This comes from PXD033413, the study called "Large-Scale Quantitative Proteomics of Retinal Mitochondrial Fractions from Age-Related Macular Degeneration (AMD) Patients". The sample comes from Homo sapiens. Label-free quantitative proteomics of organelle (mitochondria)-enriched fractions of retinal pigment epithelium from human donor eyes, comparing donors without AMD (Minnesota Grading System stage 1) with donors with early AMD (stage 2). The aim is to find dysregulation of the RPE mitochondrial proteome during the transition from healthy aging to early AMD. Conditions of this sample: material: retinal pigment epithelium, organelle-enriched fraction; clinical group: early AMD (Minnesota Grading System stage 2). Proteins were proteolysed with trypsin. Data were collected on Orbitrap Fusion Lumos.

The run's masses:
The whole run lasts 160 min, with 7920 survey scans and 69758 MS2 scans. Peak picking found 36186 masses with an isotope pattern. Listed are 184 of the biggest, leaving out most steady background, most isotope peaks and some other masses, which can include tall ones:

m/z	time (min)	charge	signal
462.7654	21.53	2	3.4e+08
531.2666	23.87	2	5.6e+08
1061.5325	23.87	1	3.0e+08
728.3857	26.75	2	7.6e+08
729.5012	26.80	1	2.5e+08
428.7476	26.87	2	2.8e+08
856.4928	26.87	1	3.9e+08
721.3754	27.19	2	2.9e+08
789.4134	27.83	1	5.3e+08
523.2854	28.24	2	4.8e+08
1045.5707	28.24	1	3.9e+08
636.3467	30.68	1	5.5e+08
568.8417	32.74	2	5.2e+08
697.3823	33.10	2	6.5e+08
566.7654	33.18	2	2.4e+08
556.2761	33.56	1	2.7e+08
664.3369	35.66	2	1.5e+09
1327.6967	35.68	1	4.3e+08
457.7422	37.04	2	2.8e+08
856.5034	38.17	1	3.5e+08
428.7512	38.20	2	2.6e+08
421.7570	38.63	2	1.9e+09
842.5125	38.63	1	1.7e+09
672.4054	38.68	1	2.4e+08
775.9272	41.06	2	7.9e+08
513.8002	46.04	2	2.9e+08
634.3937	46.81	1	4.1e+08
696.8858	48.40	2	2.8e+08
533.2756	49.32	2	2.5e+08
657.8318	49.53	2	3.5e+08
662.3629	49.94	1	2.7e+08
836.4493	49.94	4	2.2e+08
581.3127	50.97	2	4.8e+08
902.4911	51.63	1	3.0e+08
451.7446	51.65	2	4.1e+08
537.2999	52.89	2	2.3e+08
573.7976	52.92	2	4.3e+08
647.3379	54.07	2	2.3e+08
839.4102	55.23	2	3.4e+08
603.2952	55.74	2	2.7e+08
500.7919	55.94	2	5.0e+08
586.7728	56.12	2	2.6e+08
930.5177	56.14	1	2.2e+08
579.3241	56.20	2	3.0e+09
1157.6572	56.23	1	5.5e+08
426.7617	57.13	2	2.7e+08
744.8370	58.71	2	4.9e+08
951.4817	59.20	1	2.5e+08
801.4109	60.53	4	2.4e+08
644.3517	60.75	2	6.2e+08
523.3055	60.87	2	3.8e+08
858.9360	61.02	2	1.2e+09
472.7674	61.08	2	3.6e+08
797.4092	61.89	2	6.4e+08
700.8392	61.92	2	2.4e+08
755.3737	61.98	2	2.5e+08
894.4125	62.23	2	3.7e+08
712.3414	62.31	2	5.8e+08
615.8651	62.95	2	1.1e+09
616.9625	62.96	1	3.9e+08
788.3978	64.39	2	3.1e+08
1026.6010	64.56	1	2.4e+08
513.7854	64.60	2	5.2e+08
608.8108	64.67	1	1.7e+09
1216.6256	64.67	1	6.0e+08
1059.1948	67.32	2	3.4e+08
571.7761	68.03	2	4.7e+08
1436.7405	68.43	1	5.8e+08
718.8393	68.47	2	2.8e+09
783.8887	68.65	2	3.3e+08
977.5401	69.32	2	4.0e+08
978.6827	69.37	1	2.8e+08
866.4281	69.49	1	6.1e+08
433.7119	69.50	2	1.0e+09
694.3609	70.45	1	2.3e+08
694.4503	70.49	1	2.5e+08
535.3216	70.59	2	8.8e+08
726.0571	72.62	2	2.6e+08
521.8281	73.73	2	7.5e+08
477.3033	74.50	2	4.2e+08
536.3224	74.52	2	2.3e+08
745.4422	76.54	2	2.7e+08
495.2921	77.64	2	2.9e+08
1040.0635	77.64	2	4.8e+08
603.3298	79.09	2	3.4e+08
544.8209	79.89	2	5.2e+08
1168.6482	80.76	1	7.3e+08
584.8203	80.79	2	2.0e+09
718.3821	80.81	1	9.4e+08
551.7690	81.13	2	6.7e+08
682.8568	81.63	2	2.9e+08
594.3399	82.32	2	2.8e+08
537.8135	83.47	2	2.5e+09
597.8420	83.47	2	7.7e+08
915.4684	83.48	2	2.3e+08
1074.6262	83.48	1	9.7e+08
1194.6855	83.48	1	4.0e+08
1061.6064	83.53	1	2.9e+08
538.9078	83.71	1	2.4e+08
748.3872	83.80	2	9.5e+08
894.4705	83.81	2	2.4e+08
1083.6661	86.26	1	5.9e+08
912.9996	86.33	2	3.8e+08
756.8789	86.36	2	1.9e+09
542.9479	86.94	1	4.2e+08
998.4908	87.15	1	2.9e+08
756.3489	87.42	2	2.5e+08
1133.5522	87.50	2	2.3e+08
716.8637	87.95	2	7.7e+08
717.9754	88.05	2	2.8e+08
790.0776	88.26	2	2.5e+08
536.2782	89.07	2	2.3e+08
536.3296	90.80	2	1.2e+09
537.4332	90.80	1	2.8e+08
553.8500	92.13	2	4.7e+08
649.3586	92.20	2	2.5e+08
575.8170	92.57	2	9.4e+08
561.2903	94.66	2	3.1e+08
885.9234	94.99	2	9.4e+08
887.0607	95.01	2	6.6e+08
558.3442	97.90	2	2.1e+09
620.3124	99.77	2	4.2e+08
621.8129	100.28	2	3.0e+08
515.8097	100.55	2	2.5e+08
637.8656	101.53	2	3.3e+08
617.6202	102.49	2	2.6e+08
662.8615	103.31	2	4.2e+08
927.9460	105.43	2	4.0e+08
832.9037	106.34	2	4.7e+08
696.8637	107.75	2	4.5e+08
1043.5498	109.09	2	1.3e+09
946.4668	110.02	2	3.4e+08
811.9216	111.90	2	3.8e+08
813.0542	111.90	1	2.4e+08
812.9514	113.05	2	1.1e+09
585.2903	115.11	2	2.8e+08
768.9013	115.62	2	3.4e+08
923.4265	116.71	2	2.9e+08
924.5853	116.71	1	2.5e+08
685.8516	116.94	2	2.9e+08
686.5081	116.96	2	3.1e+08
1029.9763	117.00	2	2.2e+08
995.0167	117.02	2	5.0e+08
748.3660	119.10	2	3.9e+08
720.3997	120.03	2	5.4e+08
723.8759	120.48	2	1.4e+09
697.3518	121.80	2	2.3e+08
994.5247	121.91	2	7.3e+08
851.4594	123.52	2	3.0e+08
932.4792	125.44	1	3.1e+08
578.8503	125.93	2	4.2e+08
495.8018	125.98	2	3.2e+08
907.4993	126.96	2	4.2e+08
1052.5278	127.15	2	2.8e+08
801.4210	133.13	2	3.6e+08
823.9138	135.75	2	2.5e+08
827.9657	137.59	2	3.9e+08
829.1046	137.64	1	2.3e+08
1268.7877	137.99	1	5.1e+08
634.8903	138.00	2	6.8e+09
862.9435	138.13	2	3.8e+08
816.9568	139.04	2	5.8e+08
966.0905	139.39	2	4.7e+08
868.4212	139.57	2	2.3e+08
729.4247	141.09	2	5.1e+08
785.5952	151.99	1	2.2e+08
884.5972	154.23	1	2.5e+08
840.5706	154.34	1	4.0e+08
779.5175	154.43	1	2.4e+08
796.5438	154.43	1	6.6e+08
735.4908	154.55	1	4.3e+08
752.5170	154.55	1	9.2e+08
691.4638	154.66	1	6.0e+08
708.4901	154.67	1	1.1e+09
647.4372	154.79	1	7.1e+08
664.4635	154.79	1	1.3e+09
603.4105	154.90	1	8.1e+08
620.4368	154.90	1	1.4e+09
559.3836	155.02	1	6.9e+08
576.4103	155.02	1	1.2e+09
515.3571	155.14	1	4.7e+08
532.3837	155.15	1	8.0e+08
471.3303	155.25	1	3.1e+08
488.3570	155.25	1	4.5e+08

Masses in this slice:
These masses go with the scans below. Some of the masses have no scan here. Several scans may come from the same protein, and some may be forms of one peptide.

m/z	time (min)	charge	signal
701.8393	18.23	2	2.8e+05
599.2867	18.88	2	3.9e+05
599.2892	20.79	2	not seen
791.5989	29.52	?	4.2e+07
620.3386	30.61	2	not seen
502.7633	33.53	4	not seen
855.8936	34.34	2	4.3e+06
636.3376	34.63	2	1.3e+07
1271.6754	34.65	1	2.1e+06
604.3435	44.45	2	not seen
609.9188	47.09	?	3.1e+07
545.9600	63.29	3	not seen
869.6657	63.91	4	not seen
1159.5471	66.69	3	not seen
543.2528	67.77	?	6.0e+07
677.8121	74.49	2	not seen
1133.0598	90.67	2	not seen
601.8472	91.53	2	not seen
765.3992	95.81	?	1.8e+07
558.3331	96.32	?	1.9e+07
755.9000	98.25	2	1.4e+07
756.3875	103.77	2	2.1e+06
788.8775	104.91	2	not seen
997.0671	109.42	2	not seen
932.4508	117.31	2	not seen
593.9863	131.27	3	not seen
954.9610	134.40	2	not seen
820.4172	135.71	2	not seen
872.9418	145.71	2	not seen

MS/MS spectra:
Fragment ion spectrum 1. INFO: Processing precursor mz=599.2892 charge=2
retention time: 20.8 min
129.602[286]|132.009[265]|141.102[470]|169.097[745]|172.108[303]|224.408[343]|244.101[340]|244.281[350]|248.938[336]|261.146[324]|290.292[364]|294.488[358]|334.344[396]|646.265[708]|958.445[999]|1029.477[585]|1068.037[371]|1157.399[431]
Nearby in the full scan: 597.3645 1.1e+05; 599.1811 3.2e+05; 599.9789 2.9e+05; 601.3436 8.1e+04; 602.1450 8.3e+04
Interpretation: APAPSKPGESQE
P(correct): 75%
Source protein: G-protein coupled receptor 157 (GPR157, Q5UAW9), if the peptide is right
Annotation: 646.265 y6, 958.445 y9, 1029.477 y10, 169.097 b2, 141.102 a2

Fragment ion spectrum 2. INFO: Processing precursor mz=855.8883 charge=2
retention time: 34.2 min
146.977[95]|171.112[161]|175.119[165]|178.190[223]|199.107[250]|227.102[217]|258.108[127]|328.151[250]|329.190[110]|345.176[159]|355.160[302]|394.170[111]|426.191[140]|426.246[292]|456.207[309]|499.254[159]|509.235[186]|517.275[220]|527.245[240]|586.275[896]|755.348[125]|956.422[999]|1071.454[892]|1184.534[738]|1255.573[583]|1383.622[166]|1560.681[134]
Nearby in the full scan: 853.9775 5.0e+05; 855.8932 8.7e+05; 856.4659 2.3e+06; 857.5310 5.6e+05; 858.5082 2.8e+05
Interpretation: TPEQALDTPGDC[Carbamidomethyl]PPGR
P(correct): 99%
Source protein: Endosomal/lysosomal proton channel TMEM175 (TMEM175, Q9BSA9)
Annotation: 175.119 y1, 329.190 y3, 426.246 y4, 586.275 y5, 956.422 y9, 1071.454 y10, 1184.534 y11, 1255.573 y12, 1383.622 y13, 199.107 b2, 328.151 b3, 456.207 b4, 527.245 b5, 755.348 b7, 509.235 b5-H2O, 171.112 a2, 227.102 PE internal, 258.108 EQ internal, 355.160 PEQ internal

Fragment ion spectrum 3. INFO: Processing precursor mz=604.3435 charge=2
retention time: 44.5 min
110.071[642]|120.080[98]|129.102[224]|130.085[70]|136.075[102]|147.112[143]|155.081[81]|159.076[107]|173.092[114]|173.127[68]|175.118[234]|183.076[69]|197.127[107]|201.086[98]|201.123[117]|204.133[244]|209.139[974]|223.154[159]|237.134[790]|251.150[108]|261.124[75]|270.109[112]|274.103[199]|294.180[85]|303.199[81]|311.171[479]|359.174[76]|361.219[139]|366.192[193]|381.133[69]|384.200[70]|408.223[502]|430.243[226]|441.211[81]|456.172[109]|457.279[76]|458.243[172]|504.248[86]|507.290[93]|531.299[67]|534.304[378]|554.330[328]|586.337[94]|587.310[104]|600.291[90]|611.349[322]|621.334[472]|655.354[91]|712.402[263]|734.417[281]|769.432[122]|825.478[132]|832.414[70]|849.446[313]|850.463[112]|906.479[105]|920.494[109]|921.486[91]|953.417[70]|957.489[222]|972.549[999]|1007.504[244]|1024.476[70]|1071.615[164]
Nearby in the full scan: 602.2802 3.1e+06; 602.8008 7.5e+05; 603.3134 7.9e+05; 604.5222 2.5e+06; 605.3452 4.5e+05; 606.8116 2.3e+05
Interpretation: KTFPFLEGLR
P(correct): 85%
Source protein: Nuclear autoantigen Sp-100 (SP100, P23497) (or a close relative)
Annotation: 175.118 y1, 294.180 y5 2+, 621.334 b5, 311.171 b5 2+, 734.417 b6, 920.494 b8, 531.299 y9-H2O 2+, 120.080 immonium F
Probable co-eluting peptide: HVFLTGPPGVGK, charge 2, m/z 604.84; its peaks: 147.112 y1, 204.133 y2, 237.134 b2, 303.199 y3, 384.200 b3, 554.330 y6, 611.349 y7, 655.354 b6, 825.478 y9, 906.479 b9, 972.549 y10, 1071.615 y11

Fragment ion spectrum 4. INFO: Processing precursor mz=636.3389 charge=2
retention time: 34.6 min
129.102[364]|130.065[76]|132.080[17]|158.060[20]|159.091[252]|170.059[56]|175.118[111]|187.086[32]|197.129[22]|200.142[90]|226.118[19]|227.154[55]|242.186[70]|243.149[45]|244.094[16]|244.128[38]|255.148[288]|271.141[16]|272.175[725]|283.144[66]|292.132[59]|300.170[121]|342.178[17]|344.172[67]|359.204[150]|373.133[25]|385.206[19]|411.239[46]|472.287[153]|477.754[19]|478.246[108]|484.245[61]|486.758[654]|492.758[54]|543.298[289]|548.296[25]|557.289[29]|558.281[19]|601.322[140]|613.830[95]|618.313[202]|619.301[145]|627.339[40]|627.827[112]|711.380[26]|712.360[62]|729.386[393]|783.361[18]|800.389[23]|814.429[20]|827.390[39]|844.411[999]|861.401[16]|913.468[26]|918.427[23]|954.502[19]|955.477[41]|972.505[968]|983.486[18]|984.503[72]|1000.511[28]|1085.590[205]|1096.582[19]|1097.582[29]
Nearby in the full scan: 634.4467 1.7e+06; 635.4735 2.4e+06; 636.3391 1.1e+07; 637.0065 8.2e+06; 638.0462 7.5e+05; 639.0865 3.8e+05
Interpretation: WLKDQELSPR
P(correct): 99%
Source protein: NADH dehydrogenase [ubiquinone] 1 beta subcomplex subunit 6 (NDUFB6, O95139)
Annotation: 175.118 y1, 272.175 y2, 359.204 y3, 472.287 y4, 601.322 y5, 729.386 y6, 844.411 y7, 972.505 y8, 486.758 y8 2+, 1085.590 y9, 300.170 b2, 543.298 b4, 800.389 b6, 913.468 b7, 1000.511 b8, 255.148 y2-NH3, 342.178 y3-NH3, 711.380 y6-H2O, 712.360 y6-NH3, 827.390 y7-NH3, 954.502 y8-H2O, 955.477 y8-NH3, 477.754 y8-H2O 2+, 478.246 y8-NH3 2+, 411.239 b3-NH3, 783.361 b6-NH3, 983.486 b8-NH3, 627.339 p-H2O 2+, 627.827 p-NH3 2+, 242.186 LK internal, 244.094 DQ internal, 244.128 KD internal, 373.133 DQE internal, 159.091 immonium W

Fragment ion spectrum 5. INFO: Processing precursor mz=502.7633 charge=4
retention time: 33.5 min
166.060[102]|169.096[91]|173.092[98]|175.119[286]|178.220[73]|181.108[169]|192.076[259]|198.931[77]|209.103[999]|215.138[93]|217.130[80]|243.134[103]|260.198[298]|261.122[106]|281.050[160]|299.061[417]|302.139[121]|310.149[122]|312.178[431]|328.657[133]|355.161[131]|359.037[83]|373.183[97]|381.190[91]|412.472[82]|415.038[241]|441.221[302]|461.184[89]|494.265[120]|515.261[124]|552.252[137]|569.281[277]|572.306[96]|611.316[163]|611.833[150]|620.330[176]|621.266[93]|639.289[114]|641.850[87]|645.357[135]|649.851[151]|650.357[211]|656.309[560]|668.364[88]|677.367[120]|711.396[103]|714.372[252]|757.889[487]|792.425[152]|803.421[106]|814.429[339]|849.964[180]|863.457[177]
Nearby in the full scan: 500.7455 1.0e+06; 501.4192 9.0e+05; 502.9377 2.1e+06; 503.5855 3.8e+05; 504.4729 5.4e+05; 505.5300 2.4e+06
Interpretation: AHTALSEYRPILSQEHR
P(correct): 99%
Source protein: G-protein coupled receptor 157 (GPR157, Q5UAW9)
Annotation: 175.119 y1, 312.178 y2, 441.221 y3, 569.281 y4, 656.309 y5, 328.657 y5 2+, 649.851 y10 2+, 714.372 y11 2+, 757.889 y12 2+, 814.429 y13 2+, 849.964 y14 2+, 209.103 b2, 310.149 b3, 381.190 b4, 494.265 b5, 515.261 b9 2+, 620.330 b11 2+, 552.252 y4-NH3, 639.289 y5-NH3, 611.316 b11-H2O 2+, 668.364 b12-NH3 2+, 181.108 a2, 173.092 TA internal, 650.357 y10 2+ iso1

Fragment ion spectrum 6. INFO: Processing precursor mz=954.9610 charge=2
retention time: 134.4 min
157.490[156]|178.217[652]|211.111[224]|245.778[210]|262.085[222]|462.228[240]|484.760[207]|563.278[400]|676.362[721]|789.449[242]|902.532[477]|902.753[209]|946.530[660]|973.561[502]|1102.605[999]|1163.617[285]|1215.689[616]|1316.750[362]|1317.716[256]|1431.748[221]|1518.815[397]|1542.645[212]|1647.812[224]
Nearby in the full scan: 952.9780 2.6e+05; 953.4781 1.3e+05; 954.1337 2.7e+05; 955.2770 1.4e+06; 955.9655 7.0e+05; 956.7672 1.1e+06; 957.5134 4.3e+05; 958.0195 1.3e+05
Interpretation: TC[Carbamidomethyl]ESDTLEALLLTASER
P(correct): 99%
Source protein: UDP-glucose:glycoprotein glucosyltransferase 1 (UGGT1, Q9NYU2)
Annotation: 462.228 y4, 563.278 y5, 676.362 y6, 789.449 y7, 902.532 y8, 973.561 y9, 1102.605 y10, 1215.689 y11, 1316.750 y12, 1431.748 y13, 1518.815 y14, 1647.812 y15, 262.085 b2

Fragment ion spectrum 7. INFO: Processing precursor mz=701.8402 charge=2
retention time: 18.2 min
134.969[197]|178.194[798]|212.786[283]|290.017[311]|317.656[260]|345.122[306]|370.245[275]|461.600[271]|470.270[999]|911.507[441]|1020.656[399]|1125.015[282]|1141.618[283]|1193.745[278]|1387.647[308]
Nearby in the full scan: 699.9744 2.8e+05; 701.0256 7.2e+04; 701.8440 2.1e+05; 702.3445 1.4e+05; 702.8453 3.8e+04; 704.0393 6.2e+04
Interpretation: C[Carbamidomethyl]TTEGQQKPPTR
P(correct): 85%
Source protein: Vezatin (VEZT, Q9HBM0)
Annotation: 470.270 y4, 911.507 y8, 1141.618 y10, 345.122 b3-H2O

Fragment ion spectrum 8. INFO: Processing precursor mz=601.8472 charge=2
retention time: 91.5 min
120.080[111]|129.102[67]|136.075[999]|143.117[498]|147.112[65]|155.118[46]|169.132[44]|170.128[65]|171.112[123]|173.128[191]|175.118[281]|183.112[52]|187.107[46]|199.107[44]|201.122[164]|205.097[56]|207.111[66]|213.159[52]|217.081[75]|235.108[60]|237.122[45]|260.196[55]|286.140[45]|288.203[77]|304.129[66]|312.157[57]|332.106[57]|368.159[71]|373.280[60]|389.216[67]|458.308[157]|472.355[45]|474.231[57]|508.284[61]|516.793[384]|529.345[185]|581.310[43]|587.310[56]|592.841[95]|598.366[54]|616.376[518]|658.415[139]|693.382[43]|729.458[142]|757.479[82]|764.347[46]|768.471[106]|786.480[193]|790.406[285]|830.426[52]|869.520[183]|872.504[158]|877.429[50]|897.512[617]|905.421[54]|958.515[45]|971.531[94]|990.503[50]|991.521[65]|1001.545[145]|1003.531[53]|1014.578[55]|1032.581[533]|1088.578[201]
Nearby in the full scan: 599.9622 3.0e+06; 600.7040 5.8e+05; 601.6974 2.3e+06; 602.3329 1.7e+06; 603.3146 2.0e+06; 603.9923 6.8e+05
Interpretation: GIYT[Dehydrated]GLSAGLLR
P(correct): 90%
Source protein: Mitochondrial 2-oxoglutarate/malate carrier protein (SLC25A11, Q02978)
Annotation: 175.118 y1, 288.203 y2, 458.308 y4, 529.345 y5, 616.376 y6, 729.458 y7, 786.480 y8, 869.520 y9, 1032.581 y10, 516.793 y10 2+, 171.112 b2, 474.231 b5, 587.310 b6, 598.366 y6-H2O, 768.471 y8-H2O, 1014.578 y10-H2O, 508.284 y10-NH3 2+, 143.117 a2, 592.841 p-H2O 2+, 173.128 LS-CO internal, 183.112 LS-H2O internal, 201.122 LS internal, 304.129 YT[Dehydrated]G internal, 136.075 immonium Y

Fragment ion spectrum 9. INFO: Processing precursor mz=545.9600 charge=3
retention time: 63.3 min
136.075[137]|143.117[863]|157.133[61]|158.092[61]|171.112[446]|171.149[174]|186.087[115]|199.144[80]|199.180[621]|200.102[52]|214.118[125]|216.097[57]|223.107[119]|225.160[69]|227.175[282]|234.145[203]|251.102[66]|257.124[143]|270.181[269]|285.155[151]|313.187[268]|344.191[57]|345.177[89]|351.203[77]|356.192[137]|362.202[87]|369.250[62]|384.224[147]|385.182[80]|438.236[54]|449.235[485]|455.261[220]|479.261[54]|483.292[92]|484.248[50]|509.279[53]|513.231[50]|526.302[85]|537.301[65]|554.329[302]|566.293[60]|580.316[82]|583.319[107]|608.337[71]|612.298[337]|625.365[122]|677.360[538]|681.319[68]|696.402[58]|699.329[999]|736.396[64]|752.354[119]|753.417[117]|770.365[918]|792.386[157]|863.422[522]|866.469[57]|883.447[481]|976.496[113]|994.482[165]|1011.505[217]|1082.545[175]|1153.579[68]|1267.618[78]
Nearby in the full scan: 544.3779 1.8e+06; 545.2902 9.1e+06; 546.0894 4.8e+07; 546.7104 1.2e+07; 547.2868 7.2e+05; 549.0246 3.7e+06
Interpretation: AVVVNAAQLASYSQSK
P(correct): 99%
Source protein: Mitochondrial 2-oxoglutarate/malate carrier protein (SLC25A11, Q02978)
Annotation: 234.145 y2, 362.202 y3, 449.235 y4, 612.298 y5, 699.329 y6, 770.365 y7, 883.447 y8, 1011.505 y9, 1082.545 y10, 1153.579 y11, 1267.618 y12, 171.112 b2, 270.181 b3, 369.250 b4, 483.292 b5, 554.329 b6, 625.365 b7, 753.417 b8, 344.191 y3-H2O, 345.177 y3-NH3, 681.319 y6-H2O, 752.354 y7-H2O, 994.482 y9-NH3, 537.301 b6-NH3, 608.337 b7-NH3, 736.396 b8-NH3, 143.117 a2, 158.092 NA-CO internal, 171.149 VV-CO internal, 186.087 NA internal, 199.144 VV internal, 200.102 AQ internal, 214.118 VN internal, 216.097 SQ internal, 223.107 SY-CO internal, 251.102 SY internal, 257.124 NAA internal, 285.155 VNA internal, 313.187 VVN internal, 356.192 VNAA internal, 384.224 VVNA internal, 385.182 NAAQ internal, 136.075 immonium Y
Probable co-eluting peptide: LLADPTGAFGK, charge 2, m/z 545.30; its peaks: 227.175 b2, 351.203 y3, 479.261 y5, 677.360 y7, 792.386 y8, 863.422 y9

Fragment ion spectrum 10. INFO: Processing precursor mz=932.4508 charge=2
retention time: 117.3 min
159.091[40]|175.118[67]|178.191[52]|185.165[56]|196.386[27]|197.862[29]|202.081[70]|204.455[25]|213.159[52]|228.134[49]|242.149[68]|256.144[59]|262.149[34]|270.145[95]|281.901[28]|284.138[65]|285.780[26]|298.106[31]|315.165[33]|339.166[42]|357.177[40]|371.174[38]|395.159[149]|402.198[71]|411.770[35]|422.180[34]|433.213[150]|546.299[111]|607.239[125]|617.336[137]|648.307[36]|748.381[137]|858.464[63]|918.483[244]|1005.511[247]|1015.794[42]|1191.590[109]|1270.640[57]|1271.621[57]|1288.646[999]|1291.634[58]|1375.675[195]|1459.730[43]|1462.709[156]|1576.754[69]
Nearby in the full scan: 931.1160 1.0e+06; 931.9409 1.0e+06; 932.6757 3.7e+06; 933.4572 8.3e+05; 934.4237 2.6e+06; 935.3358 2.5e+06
Interpretation: SSLNSSPWSGLMALGNSR
P(correct): 99%
Source protein: Dolichyl-diphosphooligosaccharide--protein glycosyltransferase subunit STT3B (STT3B, Q8TCJ2)
Annotation: 175.118 y1, 262.149 y2, 433.213 y4, 546.299 y5, 617.336 y6, 748.381 y7, 918.483 y9, 1005.511 y10, 1191.590 y11, 1288.646 y12, 1375.675 y13, 1462.709 y14, 1576.754 y15, 402.198 b4, 1270.640 y12-H2O, 1271.621 y12-NH3, 270.145 b3-H2O, 202.081 NS internal, 228.134 LN internal, 242.149 ALG internal, 256.144 PW-CO internal, 284.138 PW internal, 315.165 SLN internal, 159.091 immonium W

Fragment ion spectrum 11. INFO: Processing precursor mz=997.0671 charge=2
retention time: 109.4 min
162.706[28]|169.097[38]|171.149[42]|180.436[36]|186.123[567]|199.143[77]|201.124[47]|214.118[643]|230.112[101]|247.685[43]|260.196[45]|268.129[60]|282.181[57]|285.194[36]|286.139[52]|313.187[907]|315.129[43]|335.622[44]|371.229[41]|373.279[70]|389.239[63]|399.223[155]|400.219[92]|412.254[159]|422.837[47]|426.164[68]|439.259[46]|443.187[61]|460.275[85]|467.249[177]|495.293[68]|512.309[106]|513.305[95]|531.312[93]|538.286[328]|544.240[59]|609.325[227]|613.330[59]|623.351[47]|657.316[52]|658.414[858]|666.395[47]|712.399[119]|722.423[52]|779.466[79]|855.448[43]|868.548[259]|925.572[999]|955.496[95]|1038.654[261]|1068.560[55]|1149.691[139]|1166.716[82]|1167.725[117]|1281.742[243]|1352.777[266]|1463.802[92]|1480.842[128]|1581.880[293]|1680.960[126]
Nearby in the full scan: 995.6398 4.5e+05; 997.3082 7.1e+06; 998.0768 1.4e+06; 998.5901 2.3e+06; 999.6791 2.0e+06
Interpretation: NVVVTQADQIGPLPSTLIK
P(correct): 99%
Source protein: Thioredoxin domain-containing protein 15 (TXNDC15, Q96J42)
Annotation: 260.196 y2, 373.279 y3, 658.414 y6, 868.548 y8, 925.572 y9, 1038.654 y10, 1166.716 y11, 1281.742 y12, 1352.777 y13, 1480.842 y14, 1581.880 y15, 1680.960 y16, 214.118 b2, 313.187 b3, 412.254 b4, 513.305 b5, 712.399 b7, 955.496 b9, 1068.560 b10, 1149.691 y11-NH3, 1463.802 y14-NH3, 495.293 b5-H2O, 623.351 b6-H2O, 186.123 a2, 285.194 a3, 171.149 VV-CO internal, 199.143 VV internal, 201.124 VT internal, 230.112 TQ internal, 268.129 PST-H2O internal, 286.139 PST internal, 315.129 QAD internal, 399.223 LPST internal, 400.219 VTQA internal, 443.187 QADQ internal, 512.309 PSTLI internal, 1167.725 y11 iso1

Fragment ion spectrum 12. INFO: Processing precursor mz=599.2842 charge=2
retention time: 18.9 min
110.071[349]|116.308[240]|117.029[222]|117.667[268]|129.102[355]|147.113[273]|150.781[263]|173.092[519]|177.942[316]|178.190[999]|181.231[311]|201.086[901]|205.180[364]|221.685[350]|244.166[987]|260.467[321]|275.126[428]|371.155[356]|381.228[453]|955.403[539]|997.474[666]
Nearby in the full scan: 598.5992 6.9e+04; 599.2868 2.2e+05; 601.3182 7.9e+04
Interpretation: AESTYQHHPK
P(correct): 80%
Source protein: Protocadherin-18 (PCDH18, Q9HCL0), if the peptide is right
Annotation: 147.113 y1, 244.166 y2, 381.228 y3, 997.474 y8, 201.086 b2, 129.102 y1-H2O, 371.155 b4-H2O, 173.092 a2, 275.126 HH internal, 110.071 immonium H

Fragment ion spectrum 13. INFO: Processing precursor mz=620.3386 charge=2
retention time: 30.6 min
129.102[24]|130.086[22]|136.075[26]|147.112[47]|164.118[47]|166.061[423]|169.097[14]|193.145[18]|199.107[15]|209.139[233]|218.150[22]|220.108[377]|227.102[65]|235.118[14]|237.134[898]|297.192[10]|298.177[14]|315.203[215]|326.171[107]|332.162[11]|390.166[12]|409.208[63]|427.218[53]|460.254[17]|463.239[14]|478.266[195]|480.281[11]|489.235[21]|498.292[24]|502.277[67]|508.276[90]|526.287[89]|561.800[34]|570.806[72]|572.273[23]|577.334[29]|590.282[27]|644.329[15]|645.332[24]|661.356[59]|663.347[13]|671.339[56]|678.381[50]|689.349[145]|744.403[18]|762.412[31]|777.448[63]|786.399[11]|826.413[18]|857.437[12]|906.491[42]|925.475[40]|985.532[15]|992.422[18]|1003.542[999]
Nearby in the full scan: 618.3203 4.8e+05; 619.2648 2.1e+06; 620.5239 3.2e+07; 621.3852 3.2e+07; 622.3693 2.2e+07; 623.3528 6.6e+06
Interpretation: VHPQ[Deamidated]VTVYPAK
P(correct): 99%
Source protein: HLA class II histocompatibility antigen, DR beta 3 chain (HLA-DRB3, P79483)
Annotation: 147.112 y1, 218.150 y2, 315.203 y3, 478.266 y4, 577.334 y5, 678.381 y6, 777.448 y7, 906.491 y8, 1003.542 y9, 502.277 y9 2+, 570.806 y10 2+, 237.134 b2, 663.347 b6, 762.412 b7, 925.475 b8, 463.239 b8 2+, 129.102 y1-H2O, 130.086 y1-NH3, 297.192 y3-H2O, 298.177 y3-NH3, 460.254 y4-H2O, 661.356 y6-NH3, 985.532 y9-H2O, 561.800 y10-H2O 2+, 645.332 b6-H2O, 744.403 b7-H2O, 209.139 a2, 169.097 PA internal, 199.107 PQ[Deamidated]-CO internal, 227.102 PQ[Deamidated] internal, 235.118 HP internal, 326.171 PQ[Deamidated]V internal, 332.162 YPA internal, 427.218 PQ[Deamidated]VT internal, 526.287 PQ[Deamidated]VTV internal, 689.349 PQ[Deamidated]VTVY internal, 136.075 immonium Y

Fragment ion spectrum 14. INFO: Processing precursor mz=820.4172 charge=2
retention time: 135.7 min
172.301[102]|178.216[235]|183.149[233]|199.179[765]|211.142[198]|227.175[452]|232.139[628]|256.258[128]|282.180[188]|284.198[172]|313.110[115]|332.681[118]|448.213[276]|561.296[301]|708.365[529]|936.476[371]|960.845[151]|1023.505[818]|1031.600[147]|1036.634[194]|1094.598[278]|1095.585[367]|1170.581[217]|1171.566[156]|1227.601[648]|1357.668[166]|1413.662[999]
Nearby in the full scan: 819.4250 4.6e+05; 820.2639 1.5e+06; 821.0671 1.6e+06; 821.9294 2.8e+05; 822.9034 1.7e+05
Interpretation: LLGEGFSDLFLTDGR
P(correct): 99%
Source protein: Protocadherin-18 (PCDH18, Q9HCL0)
Annotation: 232.139 y2, 448.213 y4, 561.296 y5, 708.365 y6, 936.476 y8, 1023.505 y9, 1170.581 y10, 1227.601 y11, 1413.662 y13, 227.175 b2, 284.198 b3, 199.179 a2

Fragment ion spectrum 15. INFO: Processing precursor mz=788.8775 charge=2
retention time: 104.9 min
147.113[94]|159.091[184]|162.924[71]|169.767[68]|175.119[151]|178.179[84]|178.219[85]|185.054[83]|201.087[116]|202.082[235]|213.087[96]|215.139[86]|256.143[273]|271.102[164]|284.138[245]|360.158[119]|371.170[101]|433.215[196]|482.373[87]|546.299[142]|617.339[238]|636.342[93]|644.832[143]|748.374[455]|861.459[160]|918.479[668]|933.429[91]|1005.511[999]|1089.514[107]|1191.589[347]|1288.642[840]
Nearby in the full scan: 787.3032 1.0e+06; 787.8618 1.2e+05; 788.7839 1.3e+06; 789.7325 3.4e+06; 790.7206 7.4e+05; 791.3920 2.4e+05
Relative to scan 10, the neutral mass is about 287.15 Da lighter. Recurring here: scan 10's y4, y5, y6, y7, y9, y10, y11 and y12.
Interpretation: NSSPWSGLMALGNSR
P(correct): 99%
Source protein: Dolichyl-diphosphooligosaccharide--protein glycosyltransferase subunit STT3B (STT3B, Q8TCJ2)
Annotation: 175.119 y1, 433.215 y4, 546.299 y5, 617.339 y6, 748.374 y7, 861.459 y8, 918.479 y9, 1005.511 y10, 1191.589 y11, 1288.642 y12, 644.832 y12 2+, 202.082 b2, 185.054 b2-NH3, 271.102 b3-H2O, 256.143 PW-CO internal, 284.138 PW internal, 371.170 SPW internal, 159.091 immonium W

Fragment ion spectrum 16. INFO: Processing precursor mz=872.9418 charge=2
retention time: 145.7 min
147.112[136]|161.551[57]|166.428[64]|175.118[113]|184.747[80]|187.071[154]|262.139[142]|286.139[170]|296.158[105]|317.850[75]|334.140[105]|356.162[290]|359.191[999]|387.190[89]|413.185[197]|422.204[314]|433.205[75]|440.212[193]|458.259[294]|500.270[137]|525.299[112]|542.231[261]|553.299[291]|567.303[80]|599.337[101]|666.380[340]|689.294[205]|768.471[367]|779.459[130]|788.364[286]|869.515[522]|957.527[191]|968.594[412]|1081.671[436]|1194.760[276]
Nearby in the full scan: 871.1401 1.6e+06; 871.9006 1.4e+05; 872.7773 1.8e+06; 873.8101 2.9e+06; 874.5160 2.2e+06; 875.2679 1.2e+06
Interpretation: unassigned

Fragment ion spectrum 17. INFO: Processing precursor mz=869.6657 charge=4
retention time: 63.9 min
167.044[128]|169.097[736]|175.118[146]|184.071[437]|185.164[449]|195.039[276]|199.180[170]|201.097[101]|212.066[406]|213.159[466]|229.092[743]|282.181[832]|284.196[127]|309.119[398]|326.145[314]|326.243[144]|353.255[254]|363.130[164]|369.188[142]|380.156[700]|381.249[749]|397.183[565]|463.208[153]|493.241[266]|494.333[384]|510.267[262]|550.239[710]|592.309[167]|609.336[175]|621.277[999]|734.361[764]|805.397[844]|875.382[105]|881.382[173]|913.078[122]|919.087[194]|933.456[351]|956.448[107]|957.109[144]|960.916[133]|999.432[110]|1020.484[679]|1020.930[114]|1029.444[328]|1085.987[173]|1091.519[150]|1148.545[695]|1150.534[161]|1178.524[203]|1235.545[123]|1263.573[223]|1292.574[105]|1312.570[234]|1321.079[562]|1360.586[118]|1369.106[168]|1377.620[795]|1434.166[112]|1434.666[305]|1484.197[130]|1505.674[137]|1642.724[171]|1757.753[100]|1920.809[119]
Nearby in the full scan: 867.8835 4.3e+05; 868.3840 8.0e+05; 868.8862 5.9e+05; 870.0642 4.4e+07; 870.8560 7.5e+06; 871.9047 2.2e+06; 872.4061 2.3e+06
Interpretation: NNPAIVIIGNNGQIHYDHQNDGASQALASC[Carbamidomethyl]QR
P(correct): 99%
Source protein: Protein ERGIC-53 (LMAN1, P49257)
Annotation: 175.118 y1, 463.208 y3, 550.239 y4, 621.277 y5, 734.361 y6, 805.397 y7, 933.456 y8, 1020.484 y9, 1091.519 y10, 1148.545 y11, 1263.573 y12, 1377.620 y13, 1505.674 y14, 1642.724 y15, 1757.753 y16, 1920.809 y17, 960.916 y17 2+, 1029.444 y18 2+, 1085.987 y19 2+, 1178.524 y21 2+, 1235.545 y22 2+, 1292.574 y23 2+, 1321.079 y24 2+, 1434.166 y26 2+, 956.448 y26 3+, 229.092 b2, 326.145 b3, 397.183 b4, 510.267 b5, 609.336 b6, 1360.586 y13-NH3, 1020.930 y18-NH3 2+, 1312.570 y24-NH3 2+, 1369.106 y25-NH3 2+, 212.066 b2-NH3, 309.119 b3-NH3, 380.156 b4-NH3, 493.241 b5-NH3, 592.309 b6-NH3, 201.097 a2, 369.188 a4, 169.097 PA internal, 185.164 IV-CO internal, 213.159 IV internal, 282.181 PAI internal, 284.196 AIV internal, 326.243 IVI internal, 381.249 PAIV internal, 494.333 PAIVI internal, 1434.666 y26 2+ iso1

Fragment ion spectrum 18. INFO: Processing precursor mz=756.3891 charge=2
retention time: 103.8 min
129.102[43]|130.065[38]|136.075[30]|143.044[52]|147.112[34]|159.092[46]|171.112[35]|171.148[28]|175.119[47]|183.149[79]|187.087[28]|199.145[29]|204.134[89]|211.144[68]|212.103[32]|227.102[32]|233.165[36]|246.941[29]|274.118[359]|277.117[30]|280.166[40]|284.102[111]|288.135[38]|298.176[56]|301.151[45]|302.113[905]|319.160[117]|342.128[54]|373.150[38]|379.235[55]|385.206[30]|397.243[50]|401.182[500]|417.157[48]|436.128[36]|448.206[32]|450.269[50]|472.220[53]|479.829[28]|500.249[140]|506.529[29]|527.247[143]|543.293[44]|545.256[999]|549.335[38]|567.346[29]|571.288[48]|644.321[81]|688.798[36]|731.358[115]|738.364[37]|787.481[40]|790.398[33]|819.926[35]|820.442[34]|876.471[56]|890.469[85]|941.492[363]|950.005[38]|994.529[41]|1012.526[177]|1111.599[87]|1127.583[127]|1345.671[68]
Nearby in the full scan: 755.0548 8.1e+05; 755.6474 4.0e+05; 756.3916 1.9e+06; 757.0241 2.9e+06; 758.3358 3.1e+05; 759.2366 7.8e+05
Interpretation: DWVVAPISVPEN[Deamidated]GK
P(correct): 99%
Source protein: Cadherin-3 (CDH3, P22223)
Annotation: 147.112 y1, 204.134 y2, 319.160 y3, 448.206 y4, 545.256 y5, 644.321 y6, 731.358 y7, 941.492 y9, 1012.526 y10, 1111.599 y11, 302.113 b2, 401.182 b3, 500.249 b4, 571.288 b5, 129.102 y1-H2O, 301.151 y3-H2O, 527.247 y5-H2O, 994.529 y10-H2O, 284.102 b2-H2O, 274.118 a2, 543.293 a5, 171.112 VA internal, 171.148 VV-CO internal, 183.149 PI-CO internal, 199.145 VV internal, 211.144 PI internal, 227.102 PE internal, 280.166 PIS-H2O internal, 298.176 PIS internal, 342.128 PEN[Deamidated] internal, 397.243 PISV internal, 159.092 immonium W

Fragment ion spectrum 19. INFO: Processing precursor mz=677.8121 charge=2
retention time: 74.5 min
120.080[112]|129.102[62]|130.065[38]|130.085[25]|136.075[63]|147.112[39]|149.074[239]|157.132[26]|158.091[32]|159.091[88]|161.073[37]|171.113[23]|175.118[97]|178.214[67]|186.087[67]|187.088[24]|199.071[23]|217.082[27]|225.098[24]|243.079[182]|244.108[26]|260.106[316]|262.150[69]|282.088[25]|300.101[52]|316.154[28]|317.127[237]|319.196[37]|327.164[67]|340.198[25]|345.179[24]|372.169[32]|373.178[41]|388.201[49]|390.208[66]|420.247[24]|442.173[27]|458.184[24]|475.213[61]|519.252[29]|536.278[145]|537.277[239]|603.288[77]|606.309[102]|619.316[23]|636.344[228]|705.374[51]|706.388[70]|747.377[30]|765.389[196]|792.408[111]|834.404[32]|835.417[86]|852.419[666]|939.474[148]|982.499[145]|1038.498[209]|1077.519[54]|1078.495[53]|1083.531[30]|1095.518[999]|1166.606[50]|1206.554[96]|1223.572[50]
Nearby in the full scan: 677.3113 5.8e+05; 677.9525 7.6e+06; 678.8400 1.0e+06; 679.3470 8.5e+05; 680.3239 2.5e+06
Interpretation: MQGWSEVFQSR
P(correct): 99%
Source protein: Cytochrome P450 7B1 (CYP7B1, O75881)
Annotation: 175.118 y1, 262.150 y2, 390.208 y3, 537.277 y4, 636.344 y5, 765.389 y6, 852.419 y7, 1038.498 y8, 1095.518 y9, 1223.572 y10, 260.106 b2, 317.127 b3, 158.091 y1-NH3, 373.178 y3-NH3, 619.316 y5-NH3, 747.377 y6-H2O, 834.404 y7-H2O, 1078.495 y9-NH3, 1206.554 y10-NH3, 603.288 y10-H2O 2+, 243.079 b2-NH3, 300.101 b3-NH3, 186.087 QG internal, 199.071 SE-H2O internal, 217.082 SE internal, 244.108 GW internal, 120.080 immonium F, 159.091 immonium W

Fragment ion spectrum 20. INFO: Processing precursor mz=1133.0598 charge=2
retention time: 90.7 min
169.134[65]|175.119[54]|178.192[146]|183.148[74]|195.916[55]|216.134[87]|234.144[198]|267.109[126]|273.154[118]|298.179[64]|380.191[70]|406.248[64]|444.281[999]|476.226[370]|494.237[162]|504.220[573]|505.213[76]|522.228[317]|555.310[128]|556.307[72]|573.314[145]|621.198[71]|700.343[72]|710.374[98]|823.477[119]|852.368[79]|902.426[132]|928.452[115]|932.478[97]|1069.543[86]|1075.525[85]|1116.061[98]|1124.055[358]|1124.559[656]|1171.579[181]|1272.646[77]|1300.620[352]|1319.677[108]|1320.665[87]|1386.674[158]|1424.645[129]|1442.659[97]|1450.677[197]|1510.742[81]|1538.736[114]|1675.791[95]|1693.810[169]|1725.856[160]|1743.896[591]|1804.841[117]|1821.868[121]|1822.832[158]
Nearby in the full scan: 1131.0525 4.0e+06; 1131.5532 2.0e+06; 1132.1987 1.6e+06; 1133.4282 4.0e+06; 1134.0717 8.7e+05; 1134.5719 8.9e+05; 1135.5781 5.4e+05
Interpretation: EPSAHPVEVFSFDLHEPLSK
P(correct): 90%
Source protein: Endosomal/lysosomal proton channel TMEM175 (TMEM175, Q9BSA9)
Annotation: 234.144 y2, 444.281 y4, 573.314 y5, 710.374 y6, 823.477 y7, 1319.677 y11, 1743.896 y15, 522.228 b5, 1442.659 b13, 1821.868 b16, 216.134 y2-H2O, 555.310 y5-H2O, 556.307 y5-NH3, 1725.856 y15-H2O, 932.478 y16-NH3 2+, 504.220 b5-H2O, 700.343 b7-H2O, 928.452 b9-H2O, 1075.525 b10-H2O, 1424.645 b13-H2O, 902.426 b16-H2O 2+, 494.237 a5, 1124.055 p-H2O 2+, 1124.559 p-NH3 2+, 267.109 HE internal, 380.191 LHE internal

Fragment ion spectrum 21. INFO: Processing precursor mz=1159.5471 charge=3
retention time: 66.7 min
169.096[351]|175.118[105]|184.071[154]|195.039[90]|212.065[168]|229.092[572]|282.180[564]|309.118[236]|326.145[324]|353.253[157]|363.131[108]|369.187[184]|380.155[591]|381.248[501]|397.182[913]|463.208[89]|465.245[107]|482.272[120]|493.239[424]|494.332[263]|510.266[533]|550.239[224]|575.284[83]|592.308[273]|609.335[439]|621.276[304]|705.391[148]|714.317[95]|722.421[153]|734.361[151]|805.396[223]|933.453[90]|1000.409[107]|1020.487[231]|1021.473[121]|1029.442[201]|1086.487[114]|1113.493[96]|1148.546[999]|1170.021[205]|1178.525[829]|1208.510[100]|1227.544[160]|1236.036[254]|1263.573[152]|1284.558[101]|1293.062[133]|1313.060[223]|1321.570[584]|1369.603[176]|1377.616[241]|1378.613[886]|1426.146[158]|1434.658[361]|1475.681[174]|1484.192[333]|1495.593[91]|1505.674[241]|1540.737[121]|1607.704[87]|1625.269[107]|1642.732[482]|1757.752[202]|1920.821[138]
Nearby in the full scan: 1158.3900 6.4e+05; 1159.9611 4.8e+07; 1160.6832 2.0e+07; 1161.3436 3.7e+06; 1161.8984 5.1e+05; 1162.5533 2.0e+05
Compared with scan 17, this peptide measures about 0.99 Da heavier. Recurring here: scan 17's y12, y13, y14, y15, y16, y17, y18 2+ and y21 2+. Shifted by that mass, divided by the ion's charge: that scan's y22 2+ to 1236.036, y23 2+ to 1293.062, y24 2+ to 1321.570, y26 2+ to 1434.658.
Interpretation: NNPAIVIIGNN[Deamidated]GQIHYDHQNDGASQALASC[Carbamidomethyl]QR
P(correct): 98%
Source protein: Protein ERGIC-53 (LMAN1, P49257)
Annotation: 175.118 y1, 463.208 y3, 550.239 y4, 621.276 y5, 734.361 y6, 805.396 y7, 933.453 y8, 1020.487 y9, 1148.546 y11, 1263.573 y12, 1377.616 y13, 1505.674 y14, 1642.732 y15, 1757.752 y16, 1920.821 y17, 1029.442 y18 2+, 1178.525 y21 2+, 1236.036 y22 2+, 1293.062 y23 2+, 1321.570 y24 2+, 1434.658 y26 2+, 1484.192 y27 2+, 1540.737 y28 2+, 229.092 b2, 326.145 b3, 397.182 b4, 510.266 b5, 609.335 b6, 722.421 b7, 1170.021 y21-NH3 2+, 1284.558 y23-NH3 2+, 1313.060 y24-NH3 2+, 1369.603 y25-NH3 2+, 1426.146 y26-NH3 2+, 1475.681 y27-NH3 2+, 212.065 b2-NH3, 309.118 b3-NH3, 380.155 b4-NH3, 493.239 b5-NH3, 592.308 b6-NH3, 705.391 b7-NH3, 369.187 a4, 482.272 a5, 169.096 PA internal, 282.180 PAI internal, 381.248 PAIV internal, 494.332 PAIVI internal

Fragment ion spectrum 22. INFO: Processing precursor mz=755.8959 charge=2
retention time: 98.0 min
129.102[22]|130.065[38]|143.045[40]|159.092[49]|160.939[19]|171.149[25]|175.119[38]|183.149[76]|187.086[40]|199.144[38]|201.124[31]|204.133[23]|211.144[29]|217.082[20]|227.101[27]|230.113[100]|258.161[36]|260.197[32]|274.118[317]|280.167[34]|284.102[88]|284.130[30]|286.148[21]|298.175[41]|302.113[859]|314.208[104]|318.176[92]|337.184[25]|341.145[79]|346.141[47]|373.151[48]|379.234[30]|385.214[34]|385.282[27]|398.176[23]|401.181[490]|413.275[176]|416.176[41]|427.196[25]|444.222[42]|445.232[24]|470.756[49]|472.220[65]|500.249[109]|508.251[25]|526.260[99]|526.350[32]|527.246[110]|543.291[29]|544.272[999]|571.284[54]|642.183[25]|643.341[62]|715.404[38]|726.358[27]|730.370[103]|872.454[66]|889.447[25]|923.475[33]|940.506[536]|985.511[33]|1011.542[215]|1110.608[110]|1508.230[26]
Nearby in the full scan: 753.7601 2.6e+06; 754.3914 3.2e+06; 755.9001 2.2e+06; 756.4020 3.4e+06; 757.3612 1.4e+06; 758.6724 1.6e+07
Against scan 18, the neutral mass is about 0.99 Da lighter. Shared peaks include that scan's b2, b3, b4, b5 and y2. Moved by the same mass: that scan's y3 to 318.176, y5 to 544.272, y6 to 643.341, y7 to 730.370, y9 to 940.506.
Interpretation: DWVVAPISVPENGK
P(correct): 99%
Source protein: Cadherin-3 (CDH3, P22223)
Annotation: 204.133 y2, 318.176 y3, 544.272 y5, 643.341 y6, 730.370 y7, 940.506 y9, 470.756 y9 2+, 1011.542 y10, 1110.608 y11, 302.113 b2, 401.181 b3, 500.249 b4, 571.284 b5, 129.102 y1-H2O, 526.260 y5-H2O, 527.246 y5-NH3, 923.475 y9-NH3, 284.102 b2-H2O, 274.118 a2, 543.291 a5, 171.149 VV-CO internal, 183.149 PI-CO internal, 199.144 VV internal, 201.124 IS internal, 211.144 PI internal, 227.101 PE internal, 280.167 PIS-H2O internal, 298.175 PIS internal, 341.145 PEN internal, 159.092 immonium W

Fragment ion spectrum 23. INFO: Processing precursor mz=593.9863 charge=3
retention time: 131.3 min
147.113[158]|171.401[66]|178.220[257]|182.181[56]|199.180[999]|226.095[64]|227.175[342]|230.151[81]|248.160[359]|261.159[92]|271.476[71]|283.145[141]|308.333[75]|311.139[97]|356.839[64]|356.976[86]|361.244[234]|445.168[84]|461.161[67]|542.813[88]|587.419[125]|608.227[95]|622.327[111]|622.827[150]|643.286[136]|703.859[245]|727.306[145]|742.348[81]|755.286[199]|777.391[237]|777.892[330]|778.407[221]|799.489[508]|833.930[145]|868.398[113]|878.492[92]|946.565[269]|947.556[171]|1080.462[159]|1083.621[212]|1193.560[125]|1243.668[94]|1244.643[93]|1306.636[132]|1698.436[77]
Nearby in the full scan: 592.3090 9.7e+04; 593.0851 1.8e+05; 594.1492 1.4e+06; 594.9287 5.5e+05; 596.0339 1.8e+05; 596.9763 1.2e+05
Interpretation: ILFYC[Carbamidomethyl]HFPDLLLTK
P(correct): 99%
Source protein: Alpha-1,3/1,6-mannosyltransferase ALG2 (ALG2, Q9H553)
Annotation: 147.113 y1, 248.160 y2, 361.244 y3, 587.419 y5, 799.489 y7, 946.565 y8, 1083.621 y9, 1243.668 y10, 622.327 y10 2+, 703.859 y11 2+, 777.391 y12 2+, 833.930 y13 2+, 227.175 b2, 1193.560 b9, 1306.636 b10, 230.151 y2-H2O, 199.180 a2, 261.159 LF internal, 283.145 FY-CO internal, 311.139 FY internal, 445.168 C[Carbamidomethyl]HF internal, 461.161 YC[Carbamidomethyl]H internal, 608.227 FYC[Carbamidomethyl]H internal, 622.827 y10 2+ iso1, 777.892 y12 2+ iso1

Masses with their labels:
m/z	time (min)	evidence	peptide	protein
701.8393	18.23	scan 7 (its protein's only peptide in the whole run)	C[Carbamidomethyl]TTEGQQKPPTR	VEZT (rests on one peptide)
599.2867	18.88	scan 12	AESTYQHHPK (uncertain)	PCDH18, if the peptide is right
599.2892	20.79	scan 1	APAPSKPGESQE (uncertain)	GPR157, if the peptide is right
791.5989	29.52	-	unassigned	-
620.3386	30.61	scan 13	VHPQ[Deamidated]VTVYPAK	HLA-DRB3
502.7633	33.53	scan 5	AHTALSEYRPILSQEHR	GPR157
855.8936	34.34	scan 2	TPEQALDTPGDC[Carbamidomethyl]PPGR	TMEM175
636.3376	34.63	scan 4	WLKDQELSPR	NDUFB6
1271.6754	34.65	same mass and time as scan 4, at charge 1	WLKDQELSPR	NDUFB6
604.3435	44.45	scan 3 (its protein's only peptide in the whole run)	KTFPFLEGLR	SP100 (or a close relative) (rests on one peptide)
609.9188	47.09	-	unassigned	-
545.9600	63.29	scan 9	AVVVNAAQLASYSQSK	SLC25A11
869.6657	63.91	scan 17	NNPAIVIIGNNGQIHYDHQNDGASQALASC[Carbamidomethyl]QR	LMAN1
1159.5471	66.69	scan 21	NNPAIVIIGNN[Deamidated]GQIHYDHQNDGASQALASC[Carbamidomethyl]QR	LMAN1
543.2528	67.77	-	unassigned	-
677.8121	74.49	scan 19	MQGWSEVFQSR	CYP7B1
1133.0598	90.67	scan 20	EPSAHPVEVFSFDLHEPLSK	TMEM175
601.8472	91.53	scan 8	GIYT[Dehydrated]GLSAGLLR	SLC25A11
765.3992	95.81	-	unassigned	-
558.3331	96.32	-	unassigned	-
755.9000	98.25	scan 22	DWVVAPISVPENGK	CDH3
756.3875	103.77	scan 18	DWVVAPISVPEN[Deamidated]GK	CDH3
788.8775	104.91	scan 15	NSSPWSGLMALGNSR	STT3B
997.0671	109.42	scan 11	NVVVTQADQIGPLPSTLIK	TXNDC15
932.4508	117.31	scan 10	SSLNSSPWSGLMALGNSR	STT3B
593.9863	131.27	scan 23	ILFYC[Carbamidomethyl]HFPDLLLTK	ALG2
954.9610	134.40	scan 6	TC[Carbamidomethyl]ESDTLEALLLTASER	UGGT1
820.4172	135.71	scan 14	LLGEGFSDLFLTDGR	PCDH18
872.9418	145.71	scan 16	unassigned	-

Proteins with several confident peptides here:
- Scans 2 and 20: 2 peptides of Endosomal/lysosomal proton channel TMEM175 (TMEM175, Q9BSA9). These scans cover residues 6-21 and 239-258 of its 504 residues.
- Scans 8 and 9: 2 peptides of Mitochondrial 2-oxoglutarate/malate carrier protein (SLC25A11, Q02978). These scans cover residues 79-90 and 191-206 of its 314 residues.
- Scans 10 and 15: 2 peptides of Dolichyl-diphosphooligosaccharide--protein glycosyltransferase subunit STT3B (STT3B, Q8TCJ2). These scans cover residues 13-30 of its 826 residues.